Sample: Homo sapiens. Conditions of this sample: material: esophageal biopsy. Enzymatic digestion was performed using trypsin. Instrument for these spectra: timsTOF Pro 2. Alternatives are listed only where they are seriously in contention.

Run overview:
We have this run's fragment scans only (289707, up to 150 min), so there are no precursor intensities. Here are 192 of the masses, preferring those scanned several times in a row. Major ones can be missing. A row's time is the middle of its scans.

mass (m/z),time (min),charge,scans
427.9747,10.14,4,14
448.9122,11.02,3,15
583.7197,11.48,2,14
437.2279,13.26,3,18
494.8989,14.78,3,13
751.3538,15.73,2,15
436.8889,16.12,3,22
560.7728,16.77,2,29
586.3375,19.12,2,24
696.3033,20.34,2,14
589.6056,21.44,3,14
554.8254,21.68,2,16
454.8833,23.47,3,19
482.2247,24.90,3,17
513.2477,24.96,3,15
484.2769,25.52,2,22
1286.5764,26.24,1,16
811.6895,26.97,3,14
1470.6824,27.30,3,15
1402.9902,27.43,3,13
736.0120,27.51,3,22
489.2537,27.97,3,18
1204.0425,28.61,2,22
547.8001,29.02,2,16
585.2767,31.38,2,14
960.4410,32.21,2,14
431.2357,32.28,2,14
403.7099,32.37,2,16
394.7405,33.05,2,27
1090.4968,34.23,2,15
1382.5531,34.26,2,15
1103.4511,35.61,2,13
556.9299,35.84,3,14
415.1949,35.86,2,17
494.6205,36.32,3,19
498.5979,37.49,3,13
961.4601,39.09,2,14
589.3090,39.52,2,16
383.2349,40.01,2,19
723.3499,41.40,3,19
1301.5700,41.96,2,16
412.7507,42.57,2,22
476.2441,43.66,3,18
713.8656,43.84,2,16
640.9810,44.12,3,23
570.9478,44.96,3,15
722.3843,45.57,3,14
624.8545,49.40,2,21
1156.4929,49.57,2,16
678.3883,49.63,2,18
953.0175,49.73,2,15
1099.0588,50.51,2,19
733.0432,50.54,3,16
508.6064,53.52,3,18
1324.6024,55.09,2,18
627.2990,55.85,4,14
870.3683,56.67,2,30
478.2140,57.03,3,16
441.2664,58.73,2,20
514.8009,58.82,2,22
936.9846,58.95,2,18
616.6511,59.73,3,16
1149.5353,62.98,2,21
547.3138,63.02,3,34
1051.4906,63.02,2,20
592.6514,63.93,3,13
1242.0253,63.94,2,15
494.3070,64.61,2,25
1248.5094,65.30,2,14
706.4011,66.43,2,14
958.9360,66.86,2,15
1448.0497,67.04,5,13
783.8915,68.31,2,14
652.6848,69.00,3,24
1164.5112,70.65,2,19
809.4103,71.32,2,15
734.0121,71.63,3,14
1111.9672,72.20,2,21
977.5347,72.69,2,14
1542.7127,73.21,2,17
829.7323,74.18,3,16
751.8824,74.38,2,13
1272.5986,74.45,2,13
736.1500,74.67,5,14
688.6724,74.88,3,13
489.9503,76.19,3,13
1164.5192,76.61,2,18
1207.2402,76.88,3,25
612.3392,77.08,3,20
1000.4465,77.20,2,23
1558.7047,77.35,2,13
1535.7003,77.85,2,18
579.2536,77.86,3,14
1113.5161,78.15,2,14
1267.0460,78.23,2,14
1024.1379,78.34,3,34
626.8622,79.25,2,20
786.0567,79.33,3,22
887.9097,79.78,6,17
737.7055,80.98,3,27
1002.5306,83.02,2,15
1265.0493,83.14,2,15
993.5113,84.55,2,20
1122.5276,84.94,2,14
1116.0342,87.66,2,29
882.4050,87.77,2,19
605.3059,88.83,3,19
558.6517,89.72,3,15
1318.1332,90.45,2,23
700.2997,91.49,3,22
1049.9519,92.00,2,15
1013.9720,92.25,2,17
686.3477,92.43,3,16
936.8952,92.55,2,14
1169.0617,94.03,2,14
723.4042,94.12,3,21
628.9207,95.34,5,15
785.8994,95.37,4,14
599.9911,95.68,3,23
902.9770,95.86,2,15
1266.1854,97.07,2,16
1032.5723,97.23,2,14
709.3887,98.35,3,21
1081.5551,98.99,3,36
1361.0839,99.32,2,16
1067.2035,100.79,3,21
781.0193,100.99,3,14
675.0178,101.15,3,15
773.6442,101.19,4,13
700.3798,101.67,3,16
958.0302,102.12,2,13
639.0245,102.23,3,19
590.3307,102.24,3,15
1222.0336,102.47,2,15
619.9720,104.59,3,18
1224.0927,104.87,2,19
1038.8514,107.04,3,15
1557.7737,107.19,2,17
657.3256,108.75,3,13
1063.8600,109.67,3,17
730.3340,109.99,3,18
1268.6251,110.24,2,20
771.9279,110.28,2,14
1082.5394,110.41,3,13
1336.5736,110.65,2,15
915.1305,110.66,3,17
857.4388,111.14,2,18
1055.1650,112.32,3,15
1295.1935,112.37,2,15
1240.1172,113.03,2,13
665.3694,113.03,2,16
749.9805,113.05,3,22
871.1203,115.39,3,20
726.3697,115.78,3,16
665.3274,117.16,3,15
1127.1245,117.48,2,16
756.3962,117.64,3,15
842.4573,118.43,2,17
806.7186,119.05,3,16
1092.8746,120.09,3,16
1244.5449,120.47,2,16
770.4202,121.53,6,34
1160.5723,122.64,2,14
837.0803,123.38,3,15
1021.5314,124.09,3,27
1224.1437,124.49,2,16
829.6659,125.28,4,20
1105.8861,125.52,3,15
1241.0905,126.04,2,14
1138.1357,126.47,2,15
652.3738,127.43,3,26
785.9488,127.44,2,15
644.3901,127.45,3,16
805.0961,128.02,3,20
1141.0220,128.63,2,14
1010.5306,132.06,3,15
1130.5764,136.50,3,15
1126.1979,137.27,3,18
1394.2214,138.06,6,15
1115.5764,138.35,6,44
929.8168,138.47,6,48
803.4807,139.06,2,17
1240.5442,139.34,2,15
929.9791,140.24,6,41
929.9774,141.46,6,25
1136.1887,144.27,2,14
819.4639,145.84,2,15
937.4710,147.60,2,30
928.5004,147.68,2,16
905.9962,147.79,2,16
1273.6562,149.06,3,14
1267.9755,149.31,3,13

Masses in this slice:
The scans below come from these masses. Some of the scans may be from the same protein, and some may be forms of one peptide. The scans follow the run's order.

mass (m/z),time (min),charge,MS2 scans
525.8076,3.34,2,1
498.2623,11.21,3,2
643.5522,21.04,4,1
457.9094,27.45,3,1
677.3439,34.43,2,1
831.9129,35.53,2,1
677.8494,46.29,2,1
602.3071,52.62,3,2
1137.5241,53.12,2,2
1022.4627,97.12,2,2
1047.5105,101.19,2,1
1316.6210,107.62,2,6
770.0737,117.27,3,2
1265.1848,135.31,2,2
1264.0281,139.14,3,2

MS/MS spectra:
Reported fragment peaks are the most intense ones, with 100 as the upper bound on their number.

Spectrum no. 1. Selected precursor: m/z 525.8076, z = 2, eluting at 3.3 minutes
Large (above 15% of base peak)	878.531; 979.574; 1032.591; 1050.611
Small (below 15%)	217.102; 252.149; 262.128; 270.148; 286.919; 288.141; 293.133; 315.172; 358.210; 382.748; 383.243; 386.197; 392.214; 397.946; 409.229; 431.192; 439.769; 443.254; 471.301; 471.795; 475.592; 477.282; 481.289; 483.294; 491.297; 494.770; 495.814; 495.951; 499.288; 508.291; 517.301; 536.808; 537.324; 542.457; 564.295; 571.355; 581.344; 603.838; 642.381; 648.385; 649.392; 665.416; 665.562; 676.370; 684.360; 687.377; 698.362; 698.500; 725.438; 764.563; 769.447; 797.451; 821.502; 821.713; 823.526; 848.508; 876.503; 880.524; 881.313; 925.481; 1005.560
What each peak is: 409.229 = y3, 537.324 = y4, 665.416 = y5, 382.748 = y6^2, 821.502 = y7, 878.531 = y8, 439.769 = y8^2, 979.574 = y9, 386.197 = b5, 642.381 = b7, 876.503 = b9, 648.385 = y5-17, 481.289 = y9-18^2, 358.210 = a5, 848.508 = a9, 517.301 = prec-17^2, 1050.611 = prec
Top candidate: ATGGVKKPHR [0.99]
Source protein: Histone H3.1 (H3C1, P68431) (or a close relative)

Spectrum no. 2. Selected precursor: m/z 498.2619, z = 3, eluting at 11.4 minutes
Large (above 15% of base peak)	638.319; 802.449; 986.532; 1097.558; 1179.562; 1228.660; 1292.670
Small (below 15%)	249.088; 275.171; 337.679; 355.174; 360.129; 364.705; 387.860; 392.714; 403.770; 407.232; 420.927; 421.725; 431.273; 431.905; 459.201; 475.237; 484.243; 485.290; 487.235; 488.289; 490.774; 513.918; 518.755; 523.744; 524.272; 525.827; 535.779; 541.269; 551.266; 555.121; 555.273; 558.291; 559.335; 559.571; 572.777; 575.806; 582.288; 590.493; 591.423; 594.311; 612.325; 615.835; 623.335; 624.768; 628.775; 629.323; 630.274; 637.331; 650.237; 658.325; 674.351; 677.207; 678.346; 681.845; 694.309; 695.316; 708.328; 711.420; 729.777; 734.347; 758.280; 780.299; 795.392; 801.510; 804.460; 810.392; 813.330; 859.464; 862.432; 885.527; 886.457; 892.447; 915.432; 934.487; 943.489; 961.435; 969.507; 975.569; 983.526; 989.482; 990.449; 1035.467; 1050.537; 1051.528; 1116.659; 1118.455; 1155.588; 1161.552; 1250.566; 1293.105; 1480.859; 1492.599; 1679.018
What each peak is: 431.273 = y3, 559.335 = y4, 674.351 = y5, 337.679 = y5^2, 802.449 = y6, 1050.537 = y8, 1179.562 = y9, 1292.670 = y10, 986.532 = y8-64, 1161.552 = y9-18, 1228.660 = y10-64, 638.319 = y10-17^2
Top candidate: SIIETM(+15.99)KDQQKR [0.99]
Source protein: SH3 domain-containing kinase-binding protein 1 (SH3KBP1, Q96B97)

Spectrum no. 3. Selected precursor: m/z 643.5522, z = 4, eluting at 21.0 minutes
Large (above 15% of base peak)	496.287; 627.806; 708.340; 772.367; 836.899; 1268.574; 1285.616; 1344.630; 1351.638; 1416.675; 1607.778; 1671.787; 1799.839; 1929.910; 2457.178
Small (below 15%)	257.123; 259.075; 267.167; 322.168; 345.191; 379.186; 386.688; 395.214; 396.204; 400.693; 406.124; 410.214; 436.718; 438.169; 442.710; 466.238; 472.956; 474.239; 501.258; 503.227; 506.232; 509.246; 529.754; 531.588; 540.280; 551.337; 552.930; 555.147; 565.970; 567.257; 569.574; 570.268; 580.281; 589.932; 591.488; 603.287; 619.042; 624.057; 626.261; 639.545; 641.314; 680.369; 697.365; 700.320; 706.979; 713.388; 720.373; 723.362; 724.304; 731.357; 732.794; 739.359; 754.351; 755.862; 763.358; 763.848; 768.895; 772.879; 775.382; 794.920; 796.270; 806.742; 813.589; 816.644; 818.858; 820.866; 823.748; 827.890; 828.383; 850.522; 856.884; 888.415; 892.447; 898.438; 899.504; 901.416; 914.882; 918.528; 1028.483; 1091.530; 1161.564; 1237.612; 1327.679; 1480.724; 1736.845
What each peak is: 1344.630 = y10, 708.340 = y11^2, 1671.787 = y13, 1799.839 = y14, 496.287 = b4, 322.168 = b5^2, 772.367 = b6, 386.688 = b6^2, 1028.483 = b8, 763.358 = y12-18^2, 763.848 = y12-17^2, 827.890 = y13-17^2, 754.351 = b6-18, 506.232 = b8-17^2, 570.268 = b9-17^2
Top candidate: RPLEM(+15.99)EQQQAYRPEM(+31.99)KTEMK [0.20] / RPLEM(+15.99)EQQQAYRPEMKTEM(+31.99)K [0.15]
Source protein: Heterogeneous nuclear ribonucleoprotein U-like protein 1 (HNRNPUL1, Q9BUJ2), if the peptide is right

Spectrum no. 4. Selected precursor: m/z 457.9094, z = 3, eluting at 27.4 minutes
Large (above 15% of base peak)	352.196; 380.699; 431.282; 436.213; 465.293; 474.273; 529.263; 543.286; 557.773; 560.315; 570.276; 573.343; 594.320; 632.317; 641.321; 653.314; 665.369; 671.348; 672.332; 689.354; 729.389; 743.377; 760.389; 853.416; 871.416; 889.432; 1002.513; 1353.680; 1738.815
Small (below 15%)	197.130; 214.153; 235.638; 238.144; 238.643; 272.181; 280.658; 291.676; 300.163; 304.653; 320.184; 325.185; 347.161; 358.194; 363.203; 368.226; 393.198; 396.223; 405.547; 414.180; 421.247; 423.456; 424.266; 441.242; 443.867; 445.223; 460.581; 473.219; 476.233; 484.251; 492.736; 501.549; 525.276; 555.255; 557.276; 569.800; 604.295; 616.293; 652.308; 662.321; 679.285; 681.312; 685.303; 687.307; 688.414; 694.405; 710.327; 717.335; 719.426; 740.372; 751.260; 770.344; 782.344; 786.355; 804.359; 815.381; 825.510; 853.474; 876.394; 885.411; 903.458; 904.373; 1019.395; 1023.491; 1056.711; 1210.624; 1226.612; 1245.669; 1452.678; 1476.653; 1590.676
What each peak is: 560.315 = y4, 280.658 = y4^2, 689.354 = y5, 760.389 = y6, 380.699 = y6^2, 889.432 = y7, 445.223 = y7^2, 1002.513 = y8, 543.286 = y4-17, 671.348 = y5-18, 672.332 = y5-17, 871.416 = y7-18, 436.213 = y7-18^2, 557.276 = y9-17^2, 1226.612 = y10-17, 352.196 = b3-18, 594.320 = b5-18, 604.295 = b10-18^2, 214.153 = a2
Top candidate: QLQLEAEEQRK [0.99]
Source protein: Leucine-rich repeat-containing protein 47 (LRRC47, Q8N1G4)

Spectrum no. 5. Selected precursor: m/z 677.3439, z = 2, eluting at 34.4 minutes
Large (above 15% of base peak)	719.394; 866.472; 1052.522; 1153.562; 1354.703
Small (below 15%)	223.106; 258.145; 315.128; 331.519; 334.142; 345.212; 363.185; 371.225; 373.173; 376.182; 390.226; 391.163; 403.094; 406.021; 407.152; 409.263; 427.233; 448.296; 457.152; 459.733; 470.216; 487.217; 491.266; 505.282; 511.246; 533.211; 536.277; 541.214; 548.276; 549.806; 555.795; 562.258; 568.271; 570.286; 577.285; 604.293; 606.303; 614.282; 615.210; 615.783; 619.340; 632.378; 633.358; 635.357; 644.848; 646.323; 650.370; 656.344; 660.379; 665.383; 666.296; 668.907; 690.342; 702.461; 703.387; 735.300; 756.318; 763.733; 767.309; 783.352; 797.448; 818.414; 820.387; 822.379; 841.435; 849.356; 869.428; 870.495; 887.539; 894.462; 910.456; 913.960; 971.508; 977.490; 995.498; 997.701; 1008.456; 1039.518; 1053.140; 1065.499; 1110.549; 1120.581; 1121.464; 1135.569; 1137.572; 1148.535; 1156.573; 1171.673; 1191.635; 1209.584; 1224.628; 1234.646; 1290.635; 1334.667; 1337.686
What each peak is: 363.185 = y3, 606.303 = y5, 719.394 = y6, 866.472 = y7, 995.498 = y8, 1052.522 = y9, 1153.562 = y10, 577.285 = y10^2, 604.293 = b11^2, 977.490 = y8-18, 1135.569 = y10-18, 568.271 = y10-18^2, 1234.646 = y11-18, 470.216 = b5-18, 258.145 = int(VTG), 376.182 = int(FID)
Top candidate: TVTGEFIDKESK [0.99]
Source protein: Immunoglobulin superfamily member 3 (IGSF3, O75054)

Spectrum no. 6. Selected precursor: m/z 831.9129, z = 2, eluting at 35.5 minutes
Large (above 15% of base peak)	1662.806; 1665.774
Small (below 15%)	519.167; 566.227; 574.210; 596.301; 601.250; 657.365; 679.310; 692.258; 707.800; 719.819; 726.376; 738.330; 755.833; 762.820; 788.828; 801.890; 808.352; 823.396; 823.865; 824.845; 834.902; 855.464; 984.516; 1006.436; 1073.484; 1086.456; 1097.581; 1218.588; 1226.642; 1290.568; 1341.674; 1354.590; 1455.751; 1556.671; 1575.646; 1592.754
What each peak is: 657.365 = y6, 855.464 = y8, 984.516 = y9, 1097.581 = y10, 1226.642 = y11, 566.227 = b5, 679.310 = b6, 808.352 = b7, 823.396 = prec-17^2, 1662.806 = prec
Top candidate: AHNNELEPTPGNTLR [0.90]
Source protein: DNA-directed RNA polymerase II subunit RPB1 (POLR2A, P24928)

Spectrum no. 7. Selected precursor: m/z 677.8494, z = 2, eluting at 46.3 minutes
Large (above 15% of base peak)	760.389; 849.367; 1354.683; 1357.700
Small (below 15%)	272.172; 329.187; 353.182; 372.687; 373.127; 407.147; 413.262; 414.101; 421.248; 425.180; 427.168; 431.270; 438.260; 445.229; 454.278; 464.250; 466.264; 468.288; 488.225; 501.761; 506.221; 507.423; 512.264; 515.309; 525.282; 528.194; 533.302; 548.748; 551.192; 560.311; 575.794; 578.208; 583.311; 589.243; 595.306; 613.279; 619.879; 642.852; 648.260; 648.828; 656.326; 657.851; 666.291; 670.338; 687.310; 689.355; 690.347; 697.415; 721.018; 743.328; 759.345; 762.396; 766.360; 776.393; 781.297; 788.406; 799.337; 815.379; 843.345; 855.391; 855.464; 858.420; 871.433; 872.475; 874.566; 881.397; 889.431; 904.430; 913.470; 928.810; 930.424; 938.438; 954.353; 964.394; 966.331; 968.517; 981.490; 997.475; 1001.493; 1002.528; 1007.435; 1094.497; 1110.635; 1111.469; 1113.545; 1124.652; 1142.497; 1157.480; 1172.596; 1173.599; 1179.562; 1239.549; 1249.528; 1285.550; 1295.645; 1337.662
Compared with scan 4, the neutral mass is about 17.02 Da lighter. Recurring here: scan 4's y4, y5, y6, y7, y7^2 and y8.
What each peak is: 431.270 = y3, 560.311 = y4, 689.355 = y5, 760.389 = y6, 889.431 = y7, 445.229 = y7^2, 1002.528 = y8, 501.761 = y8^2, 353.182 = b3, 466.264 = b4, 595.306 = b5, 413.262 = y3-18, 871.433 = y7-18, 1113.545 = y9-17, 1354.683 = prec
Top candidate: (-17.03)-QLQLEAEEQRK [0.99]
Source protein: Leucine-rich repeat-containing protein 47 (LRRC47, Q8N1G4)

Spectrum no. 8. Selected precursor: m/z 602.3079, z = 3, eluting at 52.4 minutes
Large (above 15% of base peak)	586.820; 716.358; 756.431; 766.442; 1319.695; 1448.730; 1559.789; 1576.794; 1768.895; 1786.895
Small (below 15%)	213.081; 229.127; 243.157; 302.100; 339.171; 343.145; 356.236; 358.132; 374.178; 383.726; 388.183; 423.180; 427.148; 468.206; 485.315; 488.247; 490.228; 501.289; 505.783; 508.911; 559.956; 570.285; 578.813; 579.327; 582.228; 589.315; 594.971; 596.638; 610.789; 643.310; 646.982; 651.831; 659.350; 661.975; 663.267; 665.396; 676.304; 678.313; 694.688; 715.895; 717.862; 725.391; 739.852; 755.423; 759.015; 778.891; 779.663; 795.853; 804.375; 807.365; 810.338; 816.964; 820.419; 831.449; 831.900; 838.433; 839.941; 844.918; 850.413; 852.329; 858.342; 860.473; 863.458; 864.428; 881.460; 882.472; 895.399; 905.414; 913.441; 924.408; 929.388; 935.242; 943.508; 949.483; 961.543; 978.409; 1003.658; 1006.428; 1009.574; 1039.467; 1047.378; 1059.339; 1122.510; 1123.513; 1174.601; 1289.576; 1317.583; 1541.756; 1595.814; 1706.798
What each peak is: 665.396 = y5, 766.442 = y6, 383.726 = y6^2, 881.460 = y7, 1009.574 = y8, 586.820 = y9^2, 1319.695 = y10, 1448.730 = y11, 1576.794 = y12, 838.433 = y13^2, 1039.467 = b8, 243.157 = y4-17^2, 863.458 = y7-18, 651.831 = y10-17^2, 716.358 = y11-17^2, 468.206 = b4-18, 1122.510 = b9-18, 596.638 = prec-17^3, 1123.513 = b9-18 13C
Top candidate: EVQEFYKDTYNKLK [0.99]
Source protein: CD9 antigen (CD9, P21926)

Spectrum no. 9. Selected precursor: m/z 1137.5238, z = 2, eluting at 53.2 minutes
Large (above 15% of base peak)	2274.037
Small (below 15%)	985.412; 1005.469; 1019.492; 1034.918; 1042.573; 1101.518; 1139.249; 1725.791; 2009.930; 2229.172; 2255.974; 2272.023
What each peak is: 1019.492 = y9, 2009.930 = y19, 1005.469 = y19^2, 2274.037 = prec
Top candidate: YTPTSPSYSPSSPEYTPTSPK [0.60]
Source protein: DNA-directed RNA polymerase II subunit RPB1 (POLR2A, P24928), if the peptide is right

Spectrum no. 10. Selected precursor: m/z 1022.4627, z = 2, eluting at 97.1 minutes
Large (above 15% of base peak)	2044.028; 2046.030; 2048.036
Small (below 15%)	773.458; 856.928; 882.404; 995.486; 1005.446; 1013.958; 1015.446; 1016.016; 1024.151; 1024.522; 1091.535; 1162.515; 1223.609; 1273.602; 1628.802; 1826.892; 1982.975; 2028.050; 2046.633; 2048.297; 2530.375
What each peak is: 882.404 = y8, 995.486 = y9, 1223.609 = y11, 1162.515 = b10, 1091.535 = y10-17, 1013.958 = prec-17^2
Top candidate: VSENDFEDLLSNQGFSSR [0.60]
Source protein: Cyclin-G-associated kinase (GAK, O14976), if the peptide is right

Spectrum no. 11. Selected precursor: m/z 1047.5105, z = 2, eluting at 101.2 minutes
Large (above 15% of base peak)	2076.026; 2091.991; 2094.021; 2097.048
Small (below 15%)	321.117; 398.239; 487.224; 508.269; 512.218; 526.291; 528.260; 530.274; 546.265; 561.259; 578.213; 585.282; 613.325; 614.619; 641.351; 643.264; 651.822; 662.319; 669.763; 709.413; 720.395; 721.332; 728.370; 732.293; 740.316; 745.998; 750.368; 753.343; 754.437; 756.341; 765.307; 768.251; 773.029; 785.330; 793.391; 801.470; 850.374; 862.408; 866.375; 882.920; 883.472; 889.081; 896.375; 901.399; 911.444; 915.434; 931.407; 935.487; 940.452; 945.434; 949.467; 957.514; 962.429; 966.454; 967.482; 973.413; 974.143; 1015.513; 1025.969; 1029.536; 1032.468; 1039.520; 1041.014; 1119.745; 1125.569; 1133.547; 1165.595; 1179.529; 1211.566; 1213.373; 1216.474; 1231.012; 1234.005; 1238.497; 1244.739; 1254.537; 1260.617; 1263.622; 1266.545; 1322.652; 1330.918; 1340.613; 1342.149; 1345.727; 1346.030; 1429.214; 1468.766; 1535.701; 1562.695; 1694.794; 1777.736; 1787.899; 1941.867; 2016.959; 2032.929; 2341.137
What each peak is: no ion series assigned
Top candidate: none found

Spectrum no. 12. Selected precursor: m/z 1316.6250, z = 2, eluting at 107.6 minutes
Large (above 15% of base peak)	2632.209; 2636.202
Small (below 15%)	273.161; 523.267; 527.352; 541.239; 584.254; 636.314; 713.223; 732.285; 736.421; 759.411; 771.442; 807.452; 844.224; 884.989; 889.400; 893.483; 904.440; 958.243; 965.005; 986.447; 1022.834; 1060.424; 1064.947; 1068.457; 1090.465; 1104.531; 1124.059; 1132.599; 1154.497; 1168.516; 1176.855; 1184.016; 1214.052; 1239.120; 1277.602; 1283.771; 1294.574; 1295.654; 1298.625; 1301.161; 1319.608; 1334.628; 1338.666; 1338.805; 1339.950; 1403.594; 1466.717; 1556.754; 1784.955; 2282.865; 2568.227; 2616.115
What each peak is: 523.267 = y4, 893.483 = y8, 1338.666 = y12, 1466.717 = y13, 1294.574 = b12
Top candidate: SSFGGVQM(+15.99)EQVQPNSFSLGIFNSR [0.60]
Source protein: Immunoglobulin superfamily member 3 (IGSF3, O75054), if the peptide is right

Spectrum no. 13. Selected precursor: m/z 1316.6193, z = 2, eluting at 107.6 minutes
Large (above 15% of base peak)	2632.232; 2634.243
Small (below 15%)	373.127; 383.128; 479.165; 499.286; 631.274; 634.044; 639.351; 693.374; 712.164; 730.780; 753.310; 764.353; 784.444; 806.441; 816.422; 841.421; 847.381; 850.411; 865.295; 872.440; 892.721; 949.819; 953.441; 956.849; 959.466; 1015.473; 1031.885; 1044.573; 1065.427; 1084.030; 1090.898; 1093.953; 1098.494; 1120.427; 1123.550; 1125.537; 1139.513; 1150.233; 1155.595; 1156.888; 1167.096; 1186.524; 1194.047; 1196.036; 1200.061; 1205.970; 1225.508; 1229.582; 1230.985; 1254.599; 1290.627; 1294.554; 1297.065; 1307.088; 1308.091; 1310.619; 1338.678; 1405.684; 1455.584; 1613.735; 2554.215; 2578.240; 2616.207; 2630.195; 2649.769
What each peak is: 693.374 = y6, 806.441 = y7, 1338.678 = y12, 1229.582 = y22^2, 1294.554 = b12, 1308.091 = prec-17^2, 2632.232 = prec
Top candidate: SSFGGVQM(+15.99)EQVQPNSFSLGIFNSR [0.60]
Source protein: Immunoglobulin superfamily member 3 (IGSF3, O75054), if the peptide is right

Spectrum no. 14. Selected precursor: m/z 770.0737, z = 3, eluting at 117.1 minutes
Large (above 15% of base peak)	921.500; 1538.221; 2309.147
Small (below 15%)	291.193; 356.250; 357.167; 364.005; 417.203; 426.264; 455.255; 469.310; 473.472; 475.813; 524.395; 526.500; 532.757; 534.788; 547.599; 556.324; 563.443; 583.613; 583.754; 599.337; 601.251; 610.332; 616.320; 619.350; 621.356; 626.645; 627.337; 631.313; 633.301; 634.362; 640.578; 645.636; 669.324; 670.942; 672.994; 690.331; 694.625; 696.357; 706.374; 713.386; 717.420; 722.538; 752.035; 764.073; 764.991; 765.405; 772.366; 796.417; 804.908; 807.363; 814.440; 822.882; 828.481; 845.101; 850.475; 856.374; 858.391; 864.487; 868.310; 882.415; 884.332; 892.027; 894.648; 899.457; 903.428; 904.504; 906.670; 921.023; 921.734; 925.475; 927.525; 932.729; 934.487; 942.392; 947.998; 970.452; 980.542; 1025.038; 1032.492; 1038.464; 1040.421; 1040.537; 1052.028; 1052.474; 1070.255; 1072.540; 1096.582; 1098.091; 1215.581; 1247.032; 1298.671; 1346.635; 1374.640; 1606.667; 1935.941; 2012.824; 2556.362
What each peak is: 717.420 = y7, 864.487 = y8, 921.500 = y9, 534.788 = y10^2, 713.386 = b7, 927.525 = b9, 556.324 = b11^2, 796.417 = b15^2, 904.504 = y9-17, 696.357 = b7-17, 455.255 = b9-18^2, 980.542 = b10-18, 764.073 = prec-18^3
Top candidate: RASTPISITALEM(+15.99)GFAVTAISR [0.90]
Source protein: Immunoglobulin superfamily member 3 (IGSF3, O75054)

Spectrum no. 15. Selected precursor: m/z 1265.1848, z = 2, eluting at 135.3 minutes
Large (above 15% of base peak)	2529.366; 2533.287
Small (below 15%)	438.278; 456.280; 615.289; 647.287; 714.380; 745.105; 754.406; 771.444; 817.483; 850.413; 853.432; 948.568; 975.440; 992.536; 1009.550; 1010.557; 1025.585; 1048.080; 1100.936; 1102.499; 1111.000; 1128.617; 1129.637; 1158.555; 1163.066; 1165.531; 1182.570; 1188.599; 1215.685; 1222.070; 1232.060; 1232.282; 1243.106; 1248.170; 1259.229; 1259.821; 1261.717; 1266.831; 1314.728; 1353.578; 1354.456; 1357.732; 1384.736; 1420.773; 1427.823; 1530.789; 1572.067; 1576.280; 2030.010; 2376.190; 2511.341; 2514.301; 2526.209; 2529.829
What each peak is: 1128.617 = y11, 1427.823 = y14, 456.280 = b4, 1314.728 = b12, 438.278 = b4-18, 754.406 = b7-17, 1384.736 = b13-17
Top candidate: QITIIDSPSFIVSPLNSSSALALR [0.60]
Source protein: Guanine nucleotide-binding protein-like 3 (GNL3, Q9BVP2), if the peptide is right

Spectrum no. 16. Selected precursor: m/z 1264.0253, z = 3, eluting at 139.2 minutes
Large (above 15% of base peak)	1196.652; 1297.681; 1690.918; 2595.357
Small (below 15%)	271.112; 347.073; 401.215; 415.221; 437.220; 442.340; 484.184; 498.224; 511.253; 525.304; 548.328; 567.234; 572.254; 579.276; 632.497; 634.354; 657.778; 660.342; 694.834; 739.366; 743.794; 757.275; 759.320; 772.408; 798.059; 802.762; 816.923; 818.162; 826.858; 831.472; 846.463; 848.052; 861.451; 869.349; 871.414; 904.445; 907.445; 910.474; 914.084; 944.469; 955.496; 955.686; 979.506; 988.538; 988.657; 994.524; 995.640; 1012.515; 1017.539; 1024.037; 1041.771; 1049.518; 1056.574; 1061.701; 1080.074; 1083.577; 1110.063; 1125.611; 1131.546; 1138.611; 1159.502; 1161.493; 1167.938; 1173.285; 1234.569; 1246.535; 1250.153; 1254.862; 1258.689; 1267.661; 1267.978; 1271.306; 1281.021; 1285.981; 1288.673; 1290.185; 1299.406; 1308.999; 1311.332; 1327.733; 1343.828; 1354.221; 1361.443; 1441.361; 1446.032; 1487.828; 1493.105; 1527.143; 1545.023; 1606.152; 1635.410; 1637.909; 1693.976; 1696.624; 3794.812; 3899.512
What each peak is: 660.342 = y6, 1690.918 = y16, 910.474 = y17^2, 994.524 = y19^2, 1297.681 = y26^2, 1354.221 = y27^2, 1012.515 = b10, 1083.577 = b11, 1196.652 = b12, 1288.673 = y26-18^2
Top candidate: VLDLSGNALEALPPGQGLGPAEPPGLPQLQSLNLSGNR [0.60]
Source protein: Leucine-rich repeat-containing protein 47 (LRRC47, Q8N1G4), if the peptide is right

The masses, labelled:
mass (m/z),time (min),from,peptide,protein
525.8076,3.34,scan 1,ATGGVKKPHR,H3C1 (or a close relative)
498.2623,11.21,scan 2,SIIETM(+15.99)KDQQKR,SH3KBP1
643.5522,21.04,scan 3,RPLEM(+15.99)EQQQAYRPEM(+31.99)KTEMK (only a guess),"HNRNPUL1, if the peptide is right"
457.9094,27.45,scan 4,QLQLEAEEQRK,LRRC47
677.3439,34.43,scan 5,TVTGEFIDKESK,IGSF3
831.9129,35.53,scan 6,AHNNELEPTPGNTLR,POLR2A
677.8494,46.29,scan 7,(-17.03)-QLQLEAEEQRK,LRRC47
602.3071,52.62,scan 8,EVQEFYKDTYNKLK,CD9
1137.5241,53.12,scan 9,YTPTSPSYSPSSPEYTPTSPK (uncertain),"POLR2A, if the peptide is right"
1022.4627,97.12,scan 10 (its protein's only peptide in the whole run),VSENDFEDLLSNQGFSSR (uncertain),"GAK, if the peptide is right (rests on one peptide)"
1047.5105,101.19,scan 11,unknown,-
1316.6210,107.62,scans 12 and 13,SSFGGVQM(+15.99)EQVQPNSFSLGIFNSR (uncertain),"IGSF3, if the peptide is right"
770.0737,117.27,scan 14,RASTPISITALEM(+15.99)GFAVTAISR,IGSF3
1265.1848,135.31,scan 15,QITIIDSPSFIVSPLNSSSALALR (uncertain),"GNL3, if the peptide is right"
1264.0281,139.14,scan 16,VLDLSGNALEALPPGQGLGPAEPPGLPQLQSLNLSGNR (uncertain),"LRRC47, if the peptide is right"

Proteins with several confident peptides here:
- Scans 5 and 14: 2 peptides of Immunoglobulin superfamily member 3 (IGSF3, O75054). These scans cover residues 384-395 and 531-552 of its 1194 residues. Scans 12 and 13 may belong here too.